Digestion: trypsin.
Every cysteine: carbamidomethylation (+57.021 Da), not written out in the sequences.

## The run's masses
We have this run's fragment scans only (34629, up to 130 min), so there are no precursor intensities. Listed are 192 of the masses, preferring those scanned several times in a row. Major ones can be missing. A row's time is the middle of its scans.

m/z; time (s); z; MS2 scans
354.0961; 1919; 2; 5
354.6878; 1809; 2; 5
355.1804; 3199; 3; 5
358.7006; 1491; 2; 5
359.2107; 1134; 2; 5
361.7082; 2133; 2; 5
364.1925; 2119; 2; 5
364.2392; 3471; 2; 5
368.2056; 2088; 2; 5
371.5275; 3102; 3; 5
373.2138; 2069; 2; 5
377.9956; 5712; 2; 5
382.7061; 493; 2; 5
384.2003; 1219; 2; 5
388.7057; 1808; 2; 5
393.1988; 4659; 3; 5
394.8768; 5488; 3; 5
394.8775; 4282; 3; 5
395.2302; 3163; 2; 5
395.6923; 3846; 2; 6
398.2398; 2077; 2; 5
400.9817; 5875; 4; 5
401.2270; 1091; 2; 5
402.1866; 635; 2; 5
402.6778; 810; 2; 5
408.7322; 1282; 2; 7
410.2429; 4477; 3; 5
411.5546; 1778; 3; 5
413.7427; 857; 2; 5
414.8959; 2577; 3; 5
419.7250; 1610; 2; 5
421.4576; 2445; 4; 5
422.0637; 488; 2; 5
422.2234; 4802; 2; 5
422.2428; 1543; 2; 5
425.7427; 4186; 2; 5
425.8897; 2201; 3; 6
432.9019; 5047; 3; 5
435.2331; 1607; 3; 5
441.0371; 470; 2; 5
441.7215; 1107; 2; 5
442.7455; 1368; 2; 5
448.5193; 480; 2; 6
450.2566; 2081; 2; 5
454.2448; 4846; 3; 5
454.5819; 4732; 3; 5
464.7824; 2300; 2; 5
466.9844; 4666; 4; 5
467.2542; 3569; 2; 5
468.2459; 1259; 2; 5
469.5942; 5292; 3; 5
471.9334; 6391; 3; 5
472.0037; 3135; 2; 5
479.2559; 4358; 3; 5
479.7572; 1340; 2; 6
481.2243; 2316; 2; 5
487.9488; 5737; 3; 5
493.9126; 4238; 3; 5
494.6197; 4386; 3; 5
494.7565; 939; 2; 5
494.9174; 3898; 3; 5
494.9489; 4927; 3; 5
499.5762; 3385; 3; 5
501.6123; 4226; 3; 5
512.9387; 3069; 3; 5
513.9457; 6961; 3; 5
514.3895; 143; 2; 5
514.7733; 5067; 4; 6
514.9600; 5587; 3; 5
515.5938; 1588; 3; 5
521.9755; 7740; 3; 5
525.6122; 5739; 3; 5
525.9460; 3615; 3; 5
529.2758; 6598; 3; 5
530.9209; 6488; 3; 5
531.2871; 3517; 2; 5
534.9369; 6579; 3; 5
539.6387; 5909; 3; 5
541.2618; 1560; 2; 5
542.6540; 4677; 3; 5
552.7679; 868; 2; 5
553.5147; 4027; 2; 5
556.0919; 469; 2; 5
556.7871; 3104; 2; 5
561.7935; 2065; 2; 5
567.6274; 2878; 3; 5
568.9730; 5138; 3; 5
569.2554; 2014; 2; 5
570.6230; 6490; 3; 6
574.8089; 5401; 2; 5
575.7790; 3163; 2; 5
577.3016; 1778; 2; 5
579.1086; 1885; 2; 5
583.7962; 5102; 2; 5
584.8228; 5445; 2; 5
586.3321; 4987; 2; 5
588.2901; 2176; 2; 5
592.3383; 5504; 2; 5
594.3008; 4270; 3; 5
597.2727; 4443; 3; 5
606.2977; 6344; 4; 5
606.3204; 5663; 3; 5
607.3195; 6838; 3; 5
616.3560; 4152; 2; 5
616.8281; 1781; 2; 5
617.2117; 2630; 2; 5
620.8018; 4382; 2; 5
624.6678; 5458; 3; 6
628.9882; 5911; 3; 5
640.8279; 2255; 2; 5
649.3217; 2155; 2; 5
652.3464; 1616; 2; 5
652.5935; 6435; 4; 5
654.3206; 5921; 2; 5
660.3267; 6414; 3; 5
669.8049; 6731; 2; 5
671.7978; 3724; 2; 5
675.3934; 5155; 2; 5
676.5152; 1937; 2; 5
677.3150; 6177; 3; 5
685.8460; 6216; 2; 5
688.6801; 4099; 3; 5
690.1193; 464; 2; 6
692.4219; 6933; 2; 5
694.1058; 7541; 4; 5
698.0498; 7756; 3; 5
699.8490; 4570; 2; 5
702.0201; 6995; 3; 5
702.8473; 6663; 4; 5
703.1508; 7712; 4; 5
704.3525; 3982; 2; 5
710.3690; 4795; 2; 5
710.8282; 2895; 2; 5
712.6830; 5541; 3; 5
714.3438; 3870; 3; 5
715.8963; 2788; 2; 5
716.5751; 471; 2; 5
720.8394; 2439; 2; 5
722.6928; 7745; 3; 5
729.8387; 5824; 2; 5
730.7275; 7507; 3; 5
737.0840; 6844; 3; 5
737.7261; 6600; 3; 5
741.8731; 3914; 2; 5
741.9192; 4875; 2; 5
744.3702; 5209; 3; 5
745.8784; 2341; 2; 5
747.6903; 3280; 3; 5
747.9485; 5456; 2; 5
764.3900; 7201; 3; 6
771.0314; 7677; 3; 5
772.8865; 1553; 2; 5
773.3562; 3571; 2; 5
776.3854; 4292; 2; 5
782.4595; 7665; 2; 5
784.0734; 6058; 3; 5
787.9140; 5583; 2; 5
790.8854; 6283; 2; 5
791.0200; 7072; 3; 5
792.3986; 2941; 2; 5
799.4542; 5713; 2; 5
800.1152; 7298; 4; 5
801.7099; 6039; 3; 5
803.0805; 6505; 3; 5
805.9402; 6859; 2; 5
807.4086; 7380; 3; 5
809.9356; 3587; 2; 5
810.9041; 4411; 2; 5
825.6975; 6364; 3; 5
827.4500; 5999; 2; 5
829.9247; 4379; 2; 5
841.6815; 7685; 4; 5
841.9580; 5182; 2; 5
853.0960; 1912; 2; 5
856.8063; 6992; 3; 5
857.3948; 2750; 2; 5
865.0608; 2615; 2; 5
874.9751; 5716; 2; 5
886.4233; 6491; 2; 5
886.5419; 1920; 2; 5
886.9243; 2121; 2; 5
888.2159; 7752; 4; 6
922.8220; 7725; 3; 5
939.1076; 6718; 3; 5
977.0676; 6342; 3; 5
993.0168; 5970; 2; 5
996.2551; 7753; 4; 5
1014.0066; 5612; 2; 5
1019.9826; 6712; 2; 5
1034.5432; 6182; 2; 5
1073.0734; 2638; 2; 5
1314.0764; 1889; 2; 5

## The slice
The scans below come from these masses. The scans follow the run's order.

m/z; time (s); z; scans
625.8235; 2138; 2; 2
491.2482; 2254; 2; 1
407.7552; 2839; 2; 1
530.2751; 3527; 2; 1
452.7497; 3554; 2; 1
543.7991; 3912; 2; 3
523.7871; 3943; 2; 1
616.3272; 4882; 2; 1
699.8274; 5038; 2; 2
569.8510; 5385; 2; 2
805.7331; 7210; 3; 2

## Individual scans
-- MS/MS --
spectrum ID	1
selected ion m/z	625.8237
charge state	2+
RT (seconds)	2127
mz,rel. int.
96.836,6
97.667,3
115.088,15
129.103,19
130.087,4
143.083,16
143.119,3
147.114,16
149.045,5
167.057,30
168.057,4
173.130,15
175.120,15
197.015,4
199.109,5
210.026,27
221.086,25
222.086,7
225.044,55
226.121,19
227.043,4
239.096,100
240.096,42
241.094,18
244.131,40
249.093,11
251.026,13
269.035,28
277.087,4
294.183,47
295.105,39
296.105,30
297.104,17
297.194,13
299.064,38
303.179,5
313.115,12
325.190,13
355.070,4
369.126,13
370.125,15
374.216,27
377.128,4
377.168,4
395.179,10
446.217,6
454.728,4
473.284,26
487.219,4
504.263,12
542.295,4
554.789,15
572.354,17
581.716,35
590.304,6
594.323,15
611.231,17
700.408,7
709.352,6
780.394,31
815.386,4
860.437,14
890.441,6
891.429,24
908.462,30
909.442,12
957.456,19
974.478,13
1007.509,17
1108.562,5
Peak labels: 147.11 -> y1 +K | 294.18 -> y2 +F | 594.32 -> y5 +KGD | 709.35 -> y6 +D | 780.39 -> y7 +A | 908.46 -> y8 +Q | 454.73 -> y8++ | 1007.51 -> y9 +V | 504.26 -> y9++ | 1108.56 -> y10 +T | 554.79 -> y10++ | 590.30 -> y11++ +A | 143.08 -> b2 +AA | 244.13 -> b3 +T | 542.30 -> b6 +VQA | 957.46 -> b10 | 129.10 -> y1-H2O | 130.09 -> y1-NH3 | 890.44 -> y8-H2O | 891.43 -> y8-NH3 | 446.22 -> y8-NH3++ | 226.12 -> b3-H2O | 325.19 -> b4-H2O | 115.09 -> a2
Interpretation: AATVQADKGDFK
Confidence: almost certain

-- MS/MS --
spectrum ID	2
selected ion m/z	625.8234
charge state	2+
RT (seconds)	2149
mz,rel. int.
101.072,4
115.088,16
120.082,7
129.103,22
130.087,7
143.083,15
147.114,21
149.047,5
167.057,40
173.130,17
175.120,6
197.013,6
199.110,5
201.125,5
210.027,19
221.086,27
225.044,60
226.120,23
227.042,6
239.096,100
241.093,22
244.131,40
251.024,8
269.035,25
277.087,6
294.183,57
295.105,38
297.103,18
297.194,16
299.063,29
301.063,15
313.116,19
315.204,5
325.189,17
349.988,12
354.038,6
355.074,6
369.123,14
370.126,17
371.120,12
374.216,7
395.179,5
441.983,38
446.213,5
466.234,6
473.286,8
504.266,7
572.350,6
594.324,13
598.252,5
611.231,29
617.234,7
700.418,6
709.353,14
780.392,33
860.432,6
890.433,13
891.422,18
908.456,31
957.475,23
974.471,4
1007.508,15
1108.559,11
The same precursor as scan 1 and at about the same time. Recurring here: that scan's y2, y5, y6, y7, y8, y9, y9++ and y10.
Peak labels: 147.11 -> y1 +K | 294.18 -> y2 +F | 466.23 -> y4 +GD | 594.32 -> y5 +K | 709.35 -> y6 +D | 780.39 -> y7 +A | 908.46 -> y8 +Q | 1007.51 -> y9 +V | 504.27 -> y9++ | 1108.56 -> y10 +T | 143.08 -> b2 +AA | 244.13 -> b3 +T | 957.48 -> b10 | 129.10 -> y1-H2O | 130.09 -> y1-NH3 | 890.43 -> y8-H2O | 891.42 -> y8-NH3 | 446.21 -> y8-NH3++ | 226.12 -> b3-H2O | 325.19 -> b4-H2O | 115.09 -> a2 | 101.07 -> imm. Q | 120.08 -> imm. F
Interpretation: AATVQADKGDFK
Confidence: almost certain

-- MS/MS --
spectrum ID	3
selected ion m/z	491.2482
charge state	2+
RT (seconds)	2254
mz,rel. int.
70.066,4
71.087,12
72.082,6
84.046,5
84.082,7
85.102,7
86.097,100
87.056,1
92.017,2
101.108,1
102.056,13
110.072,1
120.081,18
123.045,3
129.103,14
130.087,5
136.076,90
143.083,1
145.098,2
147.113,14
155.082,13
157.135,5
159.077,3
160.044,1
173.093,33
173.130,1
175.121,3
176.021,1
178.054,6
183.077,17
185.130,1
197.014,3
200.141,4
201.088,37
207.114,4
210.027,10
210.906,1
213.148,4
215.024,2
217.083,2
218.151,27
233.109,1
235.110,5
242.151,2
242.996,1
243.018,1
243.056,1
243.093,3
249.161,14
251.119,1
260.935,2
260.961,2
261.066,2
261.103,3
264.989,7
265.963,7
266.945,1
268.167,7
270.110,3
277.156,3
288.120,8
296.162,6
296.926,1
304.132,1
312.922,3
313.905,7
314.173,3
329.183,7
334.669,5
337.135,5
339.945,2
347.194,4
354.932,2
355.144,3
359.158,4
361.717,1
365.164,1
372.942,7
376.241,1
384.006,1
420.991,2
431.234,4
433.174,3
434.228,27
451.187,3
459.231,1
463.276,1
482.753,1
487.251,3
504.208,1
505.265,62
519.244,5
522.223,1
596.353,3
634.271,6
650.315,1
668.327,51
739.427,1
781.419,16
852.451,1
Peak labels: 147.11 -> y1 +K | 218.15 -> y2 +A | 347.19 -> y3 +E | 434.23 -> y4 +S | 505.27 -> y5 +A | 668.33 -> y6 +Y | 334.67 -> y6++ | 781.42 -> y7 +L | 852.45 -> y8 +A | 201.09 -> b2 +EA | 314.17 -> b3 +L | 129.10 -> y1-H2O | 130.09 -> y1-NH3 | 200.14 -> y2-H2O | 329.18 -> y3-H2O | 487.25 -> y5-H2O | 650.32 -> y6-H2O | 183.08 -> b2-H2O | 296.16 -> b3-H2O | 459.23 -> b4-H2O | 102.06 -> a1 | 173.09 -> a2 | 157.14 -> internal AL-CO | 159.08 -> internal AS | 185.13 -> internal AL | 207.11 -> internal YA-CO | 217.08 -> internal SE | 235.11 -> internal YA | 249.16 -> internal LY-CO | 270.11 -> internal ASE-H2O | 277.16 -> internal LY | 288.12 -> internal ASE | 359.16 -> internal ASEA | 451.19 -> internal YASE | 84.05 -> imm. E-H2O | 84.08 -> imm. K-NH3 | 86.10 -> imm. L/I | 101.11 -> imm. K | 136.08 -> imm. Y
Interpretation: EALYASEAK
Confidence: almost certain

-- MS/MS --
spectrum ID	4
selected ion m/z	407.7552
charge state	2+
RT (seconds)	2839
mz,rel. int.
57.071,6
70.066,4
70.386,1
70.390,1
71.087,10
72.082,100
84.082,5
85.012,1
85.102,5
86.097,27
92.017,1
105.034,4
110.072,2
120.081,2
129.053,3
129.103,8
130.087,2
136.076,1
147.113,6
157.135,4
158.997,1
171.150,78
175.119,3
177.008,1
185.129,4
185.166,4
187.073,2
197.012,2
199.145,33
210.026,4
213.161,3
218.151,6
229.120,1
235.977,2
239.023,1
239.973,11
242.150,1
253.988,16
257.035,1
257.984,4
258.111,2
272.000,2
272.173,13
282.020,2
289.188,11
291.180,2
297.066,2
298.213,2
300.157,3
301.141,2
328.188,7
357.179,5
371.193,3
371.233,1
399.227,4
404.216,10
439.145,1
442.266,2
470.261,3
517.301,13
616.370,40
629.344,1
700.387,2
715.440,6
Peak labels: 147.11 -> y1 +K | 218.15 -> y2 +A | 289.19 -> y3 +A | 404.22 -> y4 +D | 517.30 -> y5 +L | 616.37 -> y6 +V | 715.44 -> y7 +V | 199.15 -> b2 +VV | 298.21 -> b3 +V | 129.10 -> y1-H2O | 130.09 -> y1-NH3 | 171.15 -> a2 | 185.17 -> internal VL-CO | 187.07 -> internal DA | 213.16 -> internal VL | 229.12 -> internal LD | 258.11 -> internal DAA | 300.16 -> internal LDA | 328.19 -> internal VLD | 371.19 -> internal LDAA | 399.23 -> internal VLDA | 72.08 -> imm. V | 84.08 -> imm. K-NH3 | 86.10 -> imm. L/I
Interpretation: VVVLDAAK
Confidence: almost certain

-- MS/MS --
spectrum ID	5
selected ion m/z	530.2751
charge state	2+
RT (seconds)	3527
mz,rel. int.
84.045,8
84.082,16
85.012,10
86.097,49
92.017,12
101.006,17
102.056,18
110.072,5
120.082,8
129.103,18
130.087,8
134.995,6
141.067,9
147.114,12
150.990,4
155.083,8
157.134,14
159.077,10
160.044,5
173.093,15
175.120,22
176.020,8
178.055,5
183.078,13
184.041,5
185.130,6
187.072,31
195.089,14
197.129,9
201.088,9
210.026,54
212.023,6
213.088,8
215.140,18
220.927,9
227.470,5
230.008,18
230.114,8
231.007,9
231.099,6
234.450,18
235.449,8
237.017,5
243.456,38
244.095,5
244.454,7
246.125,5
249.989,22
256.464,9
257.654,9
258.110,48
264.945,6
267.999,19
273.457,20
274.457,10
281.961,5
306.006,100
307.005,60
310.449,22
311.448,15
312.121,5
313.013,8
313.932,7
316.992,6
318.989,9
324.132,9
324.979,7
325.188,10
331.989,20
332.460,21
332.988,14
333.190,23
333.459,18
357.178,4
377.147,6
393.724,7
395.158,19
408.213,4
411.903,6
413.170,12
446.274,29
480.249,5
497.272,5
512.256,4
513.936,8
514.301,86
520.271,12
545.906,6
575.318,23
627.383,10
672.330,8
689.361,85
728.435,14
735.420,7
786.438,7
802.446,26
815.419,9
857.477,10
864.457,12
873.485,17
Peak labels: 175.12 -> y1 +R | 333.19 -> y3 +SA | 446.27 -> y4 +I | 575.32 -> y5 +E | 689.36 -> y6 +N | 802.45 -> y7 +L | 873.49 -> y8 +A | 187.07 -> b2 +AD | 258.11 -> b3 +A | 672.33 -> y6-NH3 | 159.08 -> a2 | 230.11 -> a3 | 357.18 -> internal LNE | 84.05 -> imm. E-H2O | 86.10 -> imm. L/I | 102.06 -> imm. E
Interpretation: ADALNEISAR
Confidence: almost certain

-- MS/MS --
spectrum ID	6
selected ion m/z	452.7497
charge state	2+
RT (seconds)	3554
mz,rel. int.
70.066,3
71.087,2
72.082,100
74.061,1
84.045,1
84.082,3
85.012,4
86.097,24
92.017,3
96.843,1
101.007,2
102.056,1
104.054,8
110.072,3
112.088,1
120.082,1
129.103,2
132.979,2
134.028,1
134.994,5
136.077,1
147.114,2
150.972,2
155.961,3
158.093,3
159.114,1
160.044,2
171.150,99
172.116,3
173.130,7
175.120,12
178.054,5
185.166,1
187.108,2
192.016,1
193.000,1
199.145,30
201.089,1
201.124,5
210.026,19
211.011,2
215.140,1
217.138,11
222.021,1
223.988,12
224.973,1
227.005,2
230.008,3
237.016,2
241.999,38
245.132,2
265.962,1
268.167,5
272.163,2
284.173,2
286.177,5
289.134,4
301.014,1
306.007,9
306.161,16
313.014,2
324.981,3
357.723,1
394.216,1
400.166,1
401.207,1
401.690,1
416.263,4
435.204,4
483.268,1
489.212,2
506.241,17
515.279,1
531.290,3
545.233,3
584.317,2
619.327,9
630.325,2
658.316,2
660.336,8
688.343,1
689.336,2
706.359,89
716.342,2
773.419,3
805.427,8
Peak labels: 175.12 -> y1 +R | 306.16 -> y2 +M | 435.20 -> y3 +E | 506.24 -> y4 +A | 619.33 -> y5 +L | 706.36 -> y6 +S | 805.43 -> y7 +V | 199.15 -> b2 +VV | 286.18 -> b3 +S | 158.09 -> y1-NH3 | 289.13 -> y2-NH3 | 489.21 -> y4-NH3 | 688.34 -> y6-H2O | 689.34 -> y6-NH3 | 394.22 -> y7-H2O++ | 268.17 -> b3-H2O | 171.15 -> a2 | 159.11 -> internal VS-CO | 173.13 -> internal SL-CO | 187.11 -> internal VS | 201.09 -> internal AE | 201.12 -> internal SL | 272.16 -> internal SLA | 401.21 -> internal SLAE | 72.08 -> imm. V | 84.05 -> imm. E-H2O | 86.10 -> imm. L/I | 102.06 -> imm. E | 104.05 -> imm. M | 112.09 -> imm. R-NH3
Interpretation: VVSLAEMR
Confidence: almost certain
Another precursor seems to contribute: MLEDAGLR, charge 2, m/z 452.73; its peaks: 245.13 -> b2 | 416.26 -> y4 | 531.29 -> y5 | 660.34 -> y6 | 773.42 -> y7

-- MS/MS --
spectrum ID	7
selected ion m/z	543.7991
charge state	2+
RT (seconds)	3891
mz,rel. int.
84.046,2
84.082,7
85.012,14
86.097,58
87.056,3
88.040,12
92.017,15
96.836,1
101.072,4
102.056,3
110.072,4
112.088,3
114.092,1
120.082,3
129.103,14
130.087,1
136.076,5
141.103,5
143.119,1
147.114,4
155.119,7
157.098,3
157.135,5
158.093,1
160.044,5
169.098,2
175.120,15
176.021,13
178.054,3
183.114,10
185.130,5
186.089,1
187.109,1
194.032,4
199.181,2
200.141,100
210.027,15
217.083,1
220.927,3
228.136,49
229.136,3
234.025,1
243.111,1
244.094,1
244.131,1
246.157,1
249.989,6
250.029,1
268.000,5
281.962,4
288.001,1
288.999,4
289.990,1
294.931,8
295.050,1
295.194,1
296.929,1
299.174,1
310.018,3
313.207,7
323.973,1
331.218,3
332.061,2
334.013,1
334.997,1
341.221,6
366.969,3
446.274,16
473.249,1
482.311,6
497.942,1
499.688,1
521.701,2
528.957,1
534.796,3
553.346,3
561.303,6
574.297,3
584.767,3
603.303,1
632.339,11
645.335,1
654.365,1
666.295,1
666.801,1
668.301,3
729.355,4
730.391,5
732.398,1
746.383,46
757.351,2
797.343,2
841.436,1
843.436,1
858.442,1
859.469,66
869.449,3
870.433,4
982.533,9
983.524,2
Peak labels: 175.12 -> y1 +R | 246.16 -> y2 +A | 446.27 -> y4 +SI | 561.30 -> y5 +D | 632.34 -> y6 +A | 746.38 -> y7 +N | 859.47 -> y8 +I | 228.14 -> b2 +NI | 341.22 -> b3 +I | 158.09 -> y1-NH3 | 729.36 -> y7-NH3 | 87.06 -> a1 | 200.14 -> a2 | 534.80 -> parent-H2O++ | 157.14 -> internal IA-CO | 185.13 -> internal IA | 186.09 -> internal NA | 299.17 -> internal INA | 86.10 -> imm. L/I | 88.04 -> imm. D | 112.09 -> imm. R-NH3
Interpretation: NIINADSIAR
Confidence: almost certain

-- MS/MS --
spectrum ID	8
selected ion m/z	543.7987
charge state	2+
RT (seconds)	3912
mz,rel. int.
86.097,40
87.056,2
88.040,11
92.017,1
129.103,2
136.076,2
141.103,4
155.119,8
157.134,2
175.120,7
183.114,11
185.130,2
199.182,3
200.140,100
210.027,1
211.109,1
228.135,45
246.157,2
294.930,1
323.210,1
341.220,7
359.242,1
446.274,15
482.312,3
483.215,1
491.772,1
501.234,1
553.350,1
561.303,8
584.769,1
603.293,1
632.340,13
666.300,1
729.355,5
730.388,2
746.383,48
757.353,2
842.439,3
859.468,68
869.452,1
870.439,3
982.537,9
The same precursor as scan 7 and at about the same time. Recurring here: scan 7's b3, y1, y2, y4, y5, y6, y7 and y8.
Peak labels: 175.12 -> y1 +R | 246.16 -> y2 +A | 359.24 -> y3 +I | 446.27 -> y4 +S | 561.30 -> y5 +D | 632.34 -> y6 +A | 746.38 -> y7 +N | 859.47 -> y8 +I | 228.14 -> b2 +NI | 341.22 -> b3 +I | 729.36 -> y7-NH3 | 842.44 -> y8-NH3 | 211.11 -> b2-NH3 | 323.21 -> b3-H2O | 87.06 -> a1 | 200.14 -> a2 | 157.13 -> internal IA-CO | 185.13 -> internal IA | 86.10 -> imm. L/I | 88.04 -> imm. D
Interpretation: NIINADSIAR
Confidence: almost certain

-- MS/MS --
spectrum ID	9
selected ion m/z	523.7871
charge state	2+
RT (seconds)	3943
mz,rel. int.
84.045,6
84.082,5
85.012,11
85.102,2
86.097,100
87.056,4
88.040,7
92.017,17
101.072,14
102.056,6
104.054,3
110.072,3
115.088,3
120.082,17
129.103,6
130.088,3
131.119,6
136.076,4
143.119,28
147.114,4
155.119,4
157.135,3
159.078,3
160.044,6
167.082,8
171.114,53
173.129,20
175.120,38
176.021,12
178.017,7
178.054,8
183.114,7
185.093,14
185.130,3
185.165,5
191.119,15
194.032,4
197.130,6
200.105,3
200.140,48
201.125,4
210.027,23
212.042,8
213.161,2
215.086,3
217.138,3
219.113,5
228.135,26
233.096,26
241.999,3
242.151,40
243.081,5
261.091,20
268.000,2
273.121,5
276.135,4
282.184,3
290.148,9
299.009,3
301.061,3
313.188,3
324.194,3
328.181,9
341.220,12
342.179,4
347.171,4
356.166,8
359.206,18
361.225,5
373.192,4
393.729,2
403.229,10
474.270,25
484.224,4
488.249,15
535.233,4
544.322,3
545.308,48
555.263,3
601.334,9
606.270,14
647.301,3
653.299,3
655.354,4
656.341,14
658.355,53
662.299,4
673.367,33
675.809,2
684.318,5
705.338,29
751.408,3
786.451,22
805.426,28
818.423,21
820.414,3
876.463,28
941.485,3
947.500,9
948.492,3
Peak labels: 175.12 -> y1 +R | 359.21 -> y3 +PS | 488.25 -> y4 +E | 601.33 -> y5 +I | 658.36 -> y6 +G | 805.43 -> y7 +F | 876.46 -> y8 +A | 947.50 -> y9 +A | 171.11 -> b2 +VA | 242.15 -> b3 +A | 342.18 -> y3-NH3 | 143.12 -> a2 | 276.14 -> internal AFG | 347.17 -> internal AAFG | 84.05 -> imm. E-H2O | 86.10 -> imm. L/I | 102.06 -> imm. E | 120.08 -> imm. F
Interpretation: VAAFGIEPSR
Confidence: almost certain
Another precursor seems to contribute: EMLQAAIDR, charge 2, m/z 523.77; its peaks: 261.09 -> b2 | 290.15 -> y2 | 403.23 -> y3 | 474.27 -> y4 | 545.31 -> y5 | 673.37 -> y6 | 786.45 -> y7

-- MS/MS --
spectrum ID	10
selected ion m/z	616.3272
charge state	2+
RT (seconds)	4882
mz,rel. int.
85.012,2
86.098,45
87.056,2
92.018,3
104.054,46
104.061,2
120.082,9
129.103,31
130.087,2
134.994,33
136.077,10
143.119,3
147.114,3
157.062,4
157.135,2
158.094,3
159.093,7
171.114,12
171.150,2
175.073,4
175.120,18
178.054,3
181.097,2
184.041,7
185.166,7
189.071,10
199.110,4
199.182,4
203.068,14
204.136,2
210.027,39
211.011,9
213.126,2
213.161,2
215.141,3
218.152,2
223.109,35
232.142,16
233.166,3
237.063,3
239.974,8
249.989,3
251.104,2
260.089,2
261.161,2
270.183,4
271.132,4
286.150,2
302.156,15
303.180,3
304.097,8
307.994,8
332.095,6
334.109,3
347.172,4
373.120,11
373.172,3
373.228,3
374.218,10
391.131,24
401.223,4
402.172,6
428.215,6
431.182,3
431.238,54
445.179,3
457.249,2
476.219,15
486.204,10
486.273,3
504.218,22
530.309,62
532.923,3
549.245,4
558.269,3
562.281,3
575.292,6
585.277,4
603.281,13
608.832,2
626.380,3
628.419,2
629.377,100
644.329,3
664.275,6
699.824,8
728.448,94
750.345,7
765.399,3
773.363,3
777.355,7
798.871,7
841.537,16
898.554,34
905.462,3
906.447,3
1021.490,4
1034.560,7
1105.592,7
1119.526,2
Peak labels: 175.12 -> y1 +R | 232.14 -> y2 +G | 303.18 -> y3 +A | 374.22 -> y4 +A | 431.24 -> y5 +G | 530.31 -> y6 +V | 629.38 -> y7 +V | 728.45 -> y8 +V | 841.54 -> y9 +L | 898.55 -> y10 +G | 203.07 -> b2 +SD | 334.11 -> b3 +M | 391.13 -> b4 +G | 504.22 -> b5 +L | 603.28 -> b6 +V | 158.09 -> y1-NH3 | 286.15 -> y3-NH3 | 373.12 -> b4-H2O | 486.20 -> b5-H2O | 585.28 -> b6-H2O | 175.07 -> a2 | 476.22 -> a5 | 575.29 -> a6 | 143.12 -> internal GL-CO | 171.11 -> internal GL | 185.17 -> internal LV-CO | 189.07 -> internal MG | 213.16 -> internal LV | 270.18 -> internal GLV | 302.16 -> internal MGL | 304.10 -> internal DMG | 401.22 -> internal MGLV | 86.10 -> imm. L/I | 104.05 -> imm. M
Interpretation: SDMGLVVVGAAGR
Confidence: almost certain

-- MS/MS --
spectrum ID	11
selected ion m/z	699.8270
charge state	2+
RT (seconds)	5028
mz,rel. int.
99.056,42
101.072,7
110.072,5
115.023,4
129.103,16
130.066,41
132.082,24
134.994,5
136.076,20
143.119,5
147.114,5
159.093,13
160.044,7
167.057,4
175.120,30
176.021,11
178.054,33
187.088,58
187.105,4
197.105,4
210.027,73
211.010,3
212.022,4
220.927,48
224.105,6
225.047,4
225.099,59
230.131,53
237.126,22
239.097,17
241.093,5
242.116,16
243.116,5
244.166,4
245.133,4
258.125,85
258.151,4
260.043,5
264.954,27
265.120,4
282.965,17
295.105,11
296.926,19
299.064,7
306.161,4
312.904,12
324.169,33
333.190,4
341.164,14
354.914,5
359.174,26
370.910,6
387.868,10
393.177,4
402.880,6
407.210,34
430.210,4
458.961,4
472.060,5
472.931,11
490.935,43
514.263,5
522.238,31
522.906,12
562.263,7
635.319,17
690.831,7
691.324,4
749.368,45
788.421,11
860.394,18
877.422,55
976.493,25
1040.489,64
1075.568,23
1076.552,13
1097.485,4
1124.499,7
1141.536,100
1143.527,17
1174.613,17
Peak labels: 175.12 -> y1 +R | 306.16 -> y2 +M | 407.21 -> y3 +T | 635.32 -> y5 +ID | 749.37 -> y6 +N | 1040.49 -> y8 +YQ | 1141.54 -> y9 +T | 258.13 -> b2 +AW | 359.17 -> b3 +T | 522.24 -> b4 +Y | 877.42 -> b7 +QNI | 430.21 -> y7-H2O++ | 562.26 -> y9-H2O++ | 341.16 -> b3-H2O | 860.39 -> b7-NH3 | 230.13 -> a2 | 690.83 -> parent-H2O++ | 691.32 -> parent-NH3++ | 237.13 -> internal TY-CO | 265.12 -> internal TY | 393.18 -> internal TYQ | 101.07 -> imm. Q | 136.08 -> imm. Y | 159.09 -> imm. W
Interpretation: AWTYQNIDTMR
Confidence: almost certain

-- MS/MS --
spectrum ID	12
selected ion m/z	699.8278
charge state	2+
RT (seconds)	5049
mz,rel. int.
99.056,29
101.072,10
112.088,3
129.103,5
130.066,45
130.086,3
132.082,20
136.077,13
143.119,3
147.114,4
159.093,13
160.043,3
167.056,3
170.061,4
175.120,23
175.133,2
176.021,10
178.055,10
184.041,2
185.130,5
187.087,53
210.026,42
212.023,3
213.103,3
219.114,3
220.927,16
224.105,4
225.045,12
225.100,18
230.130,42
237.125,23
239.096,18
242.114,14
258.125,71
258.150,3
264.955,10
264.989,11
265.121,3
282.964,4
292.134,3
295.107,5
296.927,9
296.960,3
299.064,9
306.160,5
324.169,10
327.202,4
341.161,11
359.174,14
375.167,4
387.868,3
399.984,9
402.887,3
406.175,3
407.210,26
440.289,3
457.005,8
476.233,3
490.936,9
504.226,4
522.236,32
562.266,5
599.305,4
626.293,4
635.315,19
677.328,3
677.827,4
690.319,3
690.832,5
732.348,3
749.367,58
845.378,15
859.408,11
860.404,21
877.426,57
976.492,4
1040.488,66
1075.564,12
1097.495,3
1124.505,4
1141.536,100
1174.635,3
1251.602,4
Same precursor as scan 11 and at about the same time. The peaks in common include scan 11's b7, y1, y2, y3, y5, y6, y8 and y9.
Peak labels: 175.12 -> y1 +R | 306.16 -> y2 +M | 407.21 -> y3 +T | 635.32 -> y5 +ID | 749.37 -> y6 +N | 1040.49 -> y8 +YQ | 1141.54 -> y9 +T | 258.13 -> b2 +AW | 359.17 -> b3 +T | 522.24 -> b4 +Y | 877.43 -> b7 +QNI | 1124.51 -> y9-NH3 | 562.27 -> y9-H2O++ | 341.16 -> b3-H2O | 504.23 -> b4-H2O | 859.41 -> b7-H2O | 860.40 -> b7-NH3 | 230.13 -> a2 | 690.83 -> parent-H2O++ | 237.13 -> internal TY-CO | 265.12 -> internal TY | 406.18 -> internal YQN | 101.07 -> imm. Q | 112.09 -> imm. R-NH3 | 136.08 -> imm. Y | 159.09 -> imm. W
Interpretation: AWTYQNIDTMR
Confidence: almost certain

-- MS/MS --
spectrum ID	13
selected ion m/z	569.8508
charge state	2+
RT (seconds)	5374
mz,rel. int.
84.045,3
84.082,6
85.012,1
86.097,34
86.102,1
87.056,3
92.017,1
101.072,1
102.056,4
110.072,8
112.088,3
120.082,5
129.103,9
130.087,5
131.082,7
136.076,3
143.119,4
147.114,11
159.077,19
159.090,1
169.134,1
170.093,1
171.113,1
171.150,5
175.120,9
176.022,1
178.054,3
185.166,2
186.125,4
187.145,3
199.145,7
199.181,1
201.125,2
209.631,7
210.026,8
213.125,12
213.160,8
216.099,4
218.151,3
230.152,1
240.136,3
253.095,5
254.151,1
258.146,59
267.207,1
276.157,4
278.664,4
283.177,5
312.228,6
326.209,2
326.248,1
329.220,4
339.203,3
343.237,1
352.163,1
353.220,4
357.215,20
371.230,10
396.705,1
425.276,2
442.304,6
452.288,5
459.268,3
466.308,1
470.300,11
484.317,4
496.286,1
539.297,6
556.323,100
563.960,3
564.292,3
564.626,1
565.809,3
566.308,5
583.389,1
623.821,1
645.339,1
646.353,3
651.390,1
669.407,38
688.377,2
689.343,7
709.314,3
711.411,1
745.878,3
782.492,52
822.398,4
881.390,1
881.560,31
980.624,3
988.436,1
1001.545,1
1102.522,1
Peak labels: 175.12 -> y1 +R | 459.27 -> y4 +GLN | 556.32 -> y5 +P | 278.66 -> y5++ | 669.41 -> y6 +L | 782.49 -> y7 +L | 881.56 -> y8 +V | 980.62 -> y9 +V | 159.08 -> b2 +SA | 258.15 -> b3 +V | 357.22 -> b4 +V | 470.30 -> b5 +L | 583.39 -> b6 +L | 539.30 -> y5-NH3 | 240.14 -> b3-H2O | 339.20 -> b4-H2O | 452.29 -> b5-H2O | 131.08 -> a2 | 230.15 -> a3 | 329.22 -> a4 | 442.30 -> a5 | 143.12 -> internal AV-CO | 171.11 -> internal AV | 171.15 -> internal VV-CO | 185.17 -> internal VL-CO | 199.15 -> internal VV | 213.16 -> internal VL | 312.23 -> internal VVL | 326.25 -> internal VLL | 86.10 -> imm. L/I | 87.06 -> imm. N | 112.09 -> imm. R-NH3
Interpretation: SAVVLLPGLNR
Confidence: almost certain

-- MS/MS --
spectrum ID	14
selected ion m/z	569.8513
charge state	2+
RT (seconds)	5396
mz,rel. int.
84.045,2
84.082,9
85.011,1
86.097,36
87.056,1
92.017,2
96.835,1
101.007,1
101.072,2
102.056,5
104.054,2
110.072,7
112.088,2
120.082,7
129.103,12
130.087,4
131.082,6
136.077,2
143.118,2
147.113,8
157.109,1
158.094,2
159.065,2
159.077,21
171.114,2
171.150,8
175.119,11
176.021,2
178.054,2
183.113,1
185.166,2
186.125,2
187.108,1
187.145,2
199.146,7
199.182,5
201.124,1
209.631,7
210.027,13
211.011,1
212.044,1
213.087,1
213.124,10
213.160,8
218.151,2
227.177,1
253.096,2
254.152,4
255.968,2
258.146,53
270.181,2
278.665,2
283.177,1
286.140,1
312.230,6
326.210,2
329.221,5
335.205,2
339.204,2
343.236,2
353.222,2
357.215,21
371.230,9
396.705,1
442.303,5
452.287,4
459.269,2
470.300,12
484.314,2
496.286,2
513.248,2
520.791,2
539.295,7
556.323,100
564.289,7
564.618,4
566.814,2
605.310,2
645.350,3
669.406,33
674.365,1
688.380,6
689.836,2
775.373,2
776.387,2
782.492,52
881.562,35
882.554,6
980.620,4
The same precursor as scan 13 and at about the same time. Recurring here: that scan's y1, y4, y5, y5++, y6, y7, y8 and y9.
Peak labels: 175.12 -> y1 +R | 459.27 -> y4 +GLN | 556.32 -> y5 +P | 278.67 -> y5++ | 669.41 -> y6 +L | 335.21 -> y6++ | 782.49 -> y7 +L | 881.56 -> y8 +V | 980.62 -> y9 +V | 159.08 -> b2 +SA | 258.15 -> b3 +V | 357.22 -> b4 +V | 470.30 -> b5 +L | 157.11 -> y1-H2O | 158.09 -> y1-NH3 | 539.30 -> y5-NH3 | 339.20 -> b4-H2O | 452.29 -> b5-H2O | 131.08 -> a2 | 329.22 -> a4 | 442.30 -> a5 | 143.12 -> internal AV-CO | 171.11 -> internal AV | 171.15 -> internal VV-CO | 185.17 -> internal VL-CO | 199.15 -> internal VV | 199.18 -> internal LL-CO | 213.16 -> internal VL | 227.18 -> internal LL | 270.18 -> internal AVV | 312.23 -> internal VVL | 86.10 -> imm. L/I | 87.06 -> imm. N | 112.09 -> imm. R-NH3
Interpretation: SAVVLLPGLNR
Confidence: almost certain

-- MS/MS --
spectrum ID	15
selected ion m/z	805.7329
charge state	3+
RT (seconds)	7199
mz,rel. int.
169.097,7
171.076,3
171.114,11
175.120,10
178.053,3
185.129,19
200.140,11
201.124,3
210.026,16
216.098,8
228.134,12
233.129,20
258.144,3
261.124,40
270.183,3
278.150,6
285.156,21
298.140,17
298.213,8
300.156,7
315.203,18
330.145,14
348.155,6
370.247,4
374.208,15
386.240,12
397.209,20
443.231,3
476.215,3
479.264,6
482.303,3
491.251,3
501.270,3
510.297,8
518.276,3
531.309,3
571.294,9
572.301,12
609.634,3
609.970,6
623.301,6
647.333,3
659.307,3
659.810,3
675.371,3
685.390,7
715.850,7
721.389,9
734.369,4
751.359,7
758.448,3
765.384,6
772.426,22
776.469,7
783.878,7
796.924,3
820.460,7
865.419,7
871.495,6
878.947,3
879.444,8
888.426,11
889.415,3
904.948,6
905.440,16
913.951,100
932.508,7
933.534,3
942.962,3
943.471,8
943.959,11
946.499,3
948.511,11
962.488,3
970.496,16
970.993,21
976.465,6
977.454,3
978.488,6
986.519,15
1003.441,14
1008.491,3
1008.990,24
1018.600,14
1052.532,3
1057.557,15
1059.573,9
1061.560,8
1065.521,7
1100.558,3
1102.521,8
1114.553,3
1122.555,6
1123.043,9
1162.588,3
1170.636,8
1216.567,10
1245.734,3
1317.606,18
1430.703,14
Peak labels: 175.12 -> y1 +R | 623.30 -> y5 | 751.36 -> y6 +Q | 888.43 -> y7 +H | 1003.44 -> y8 +D | 1102.52 -> y9 +V | 1216.57 -> y10 +N | 1317.61 -> y11 +T | 659.31 -> y11++ | 1430.70 -> y12 +L | 715.85 -> y12++ | 765.38 -> y13++ +V | 865.42 -> y15++ +AE | 913.95 -> y16++ +P | 970.50 -> y17++ +L | 1100.56 -> y19++ +PY | 216.10 -> b3 +AGS | 476.22 -> b5 +PY | 904.95 -> y16-H2O++ | 905.44 -> y16-NH3++ | 571.29 -> b6-H2O | 298.14 -> internal PAE | 300.16 -> internal AEV | 330.15 -> internal SPY-H2O | 348.16 -> internal SPY | 374.21 -> internal PYL | 397.21 -> internal PAEV | 510.30 -> internal PAEVL | 659.81 -> y11++ M+1 | 970.99 -> y17++ M+1
Interpretation: AGSPYLPAEVLTNVDHQMSVMR
Confidence: almost certain

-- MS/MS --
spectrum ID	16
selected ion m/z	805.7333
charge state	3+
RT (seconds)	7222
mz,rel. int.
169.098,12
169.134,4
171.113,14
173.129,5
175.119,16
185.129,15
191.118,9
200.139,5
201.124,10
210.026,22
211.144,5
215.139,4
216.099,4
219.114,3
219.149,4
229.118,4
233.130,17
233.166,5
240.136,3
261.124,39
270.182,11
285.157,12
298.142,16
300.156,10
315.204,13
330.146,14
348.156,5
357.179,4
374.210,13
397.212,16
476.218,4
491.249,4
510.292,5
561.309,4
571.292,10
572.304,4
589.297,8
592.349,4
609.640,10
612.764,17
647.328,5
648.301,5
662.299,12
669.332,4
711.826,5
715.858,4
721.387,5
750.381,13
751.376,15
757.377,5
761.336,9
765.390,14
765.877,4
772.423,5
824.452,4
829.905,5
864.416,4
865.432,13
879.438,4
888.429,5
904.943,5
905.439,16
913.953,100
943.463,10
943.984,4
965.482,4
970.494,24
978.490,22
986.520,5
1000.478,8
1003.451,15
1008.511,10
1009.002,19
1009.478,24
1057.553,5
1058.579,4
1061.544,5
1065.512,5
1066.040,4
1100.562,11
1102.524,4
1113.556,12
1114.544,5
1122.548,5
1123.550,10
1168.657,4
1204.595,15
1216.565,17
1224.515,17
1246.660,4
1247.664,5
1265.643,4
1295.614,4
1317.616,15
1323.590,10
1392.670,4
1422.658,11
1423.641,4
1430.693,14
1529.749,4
Same precursor as scan 15 and at about the same time. Recurring here: that scan's y11, y12, y12++, y13++, y15++, y16++, y17++ and y19++.
Peak labels: 175.12 -> y1 +R | 751.38 -> y6 | 888.43 -> y7 +H | 1003.45 -> y8 +D | 1102.52 -> y9 +V | 1216.57 -> y10 +N | 1317.62 -> y11 +T | 1430.69 -> y12 +L | 715.86 -> y12++ | 1529.75 -> y13 +V | 765.39 -> y13++ | 829.91 -> y14++ +E | 865.43 -> y15++ +A | 913.95 -> y16++ +P | 970.49 -> y17++ +L | 1100.56 -> y19++ +PY | 216.10 -> b3 +AGS | 476.22 -> b5 +PY | 589.30 -> b6 +L | 757.38 -> b8 +PA | 904.94 -> y16-H2O++ | 905.44 -> y16-NH3++ | 571.29 -> b6-H2O | 561.31 -> a6 | 298.14 -> internal PAE | 300.16 -> internal AEV | 330.15 -> internal SPY-H2O | 348.16 -> internal SPY | 374.21 -> internal PYL | 397.21 -> internal PAEV | 510.29 -> internal PAEVL
Interpretation: AGSPYLPAEVLTNVDHQMSVMR
Confidence: almost certain

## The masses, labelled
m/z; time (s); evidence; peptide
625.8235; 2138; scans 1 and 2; AATVQADKGDFK
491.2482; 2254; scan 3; EALYASEAK
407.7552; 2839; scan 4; VVVLDAAK
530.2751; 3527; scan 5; ADALNEISAR
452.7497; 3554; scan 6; VVSLAEMR
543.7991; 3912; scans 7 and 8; NIINADSIAR
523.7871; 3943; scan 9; VAAFGIEPSR
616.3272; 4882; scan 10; SDMGLVVVGAAGR
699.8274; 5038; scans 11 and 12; AWTYQNIDTMR
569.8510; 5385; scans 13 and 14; SAVVLLPGLNR
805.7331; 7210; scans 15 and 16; AGSPYLPAEVLTNVDHQMSVMR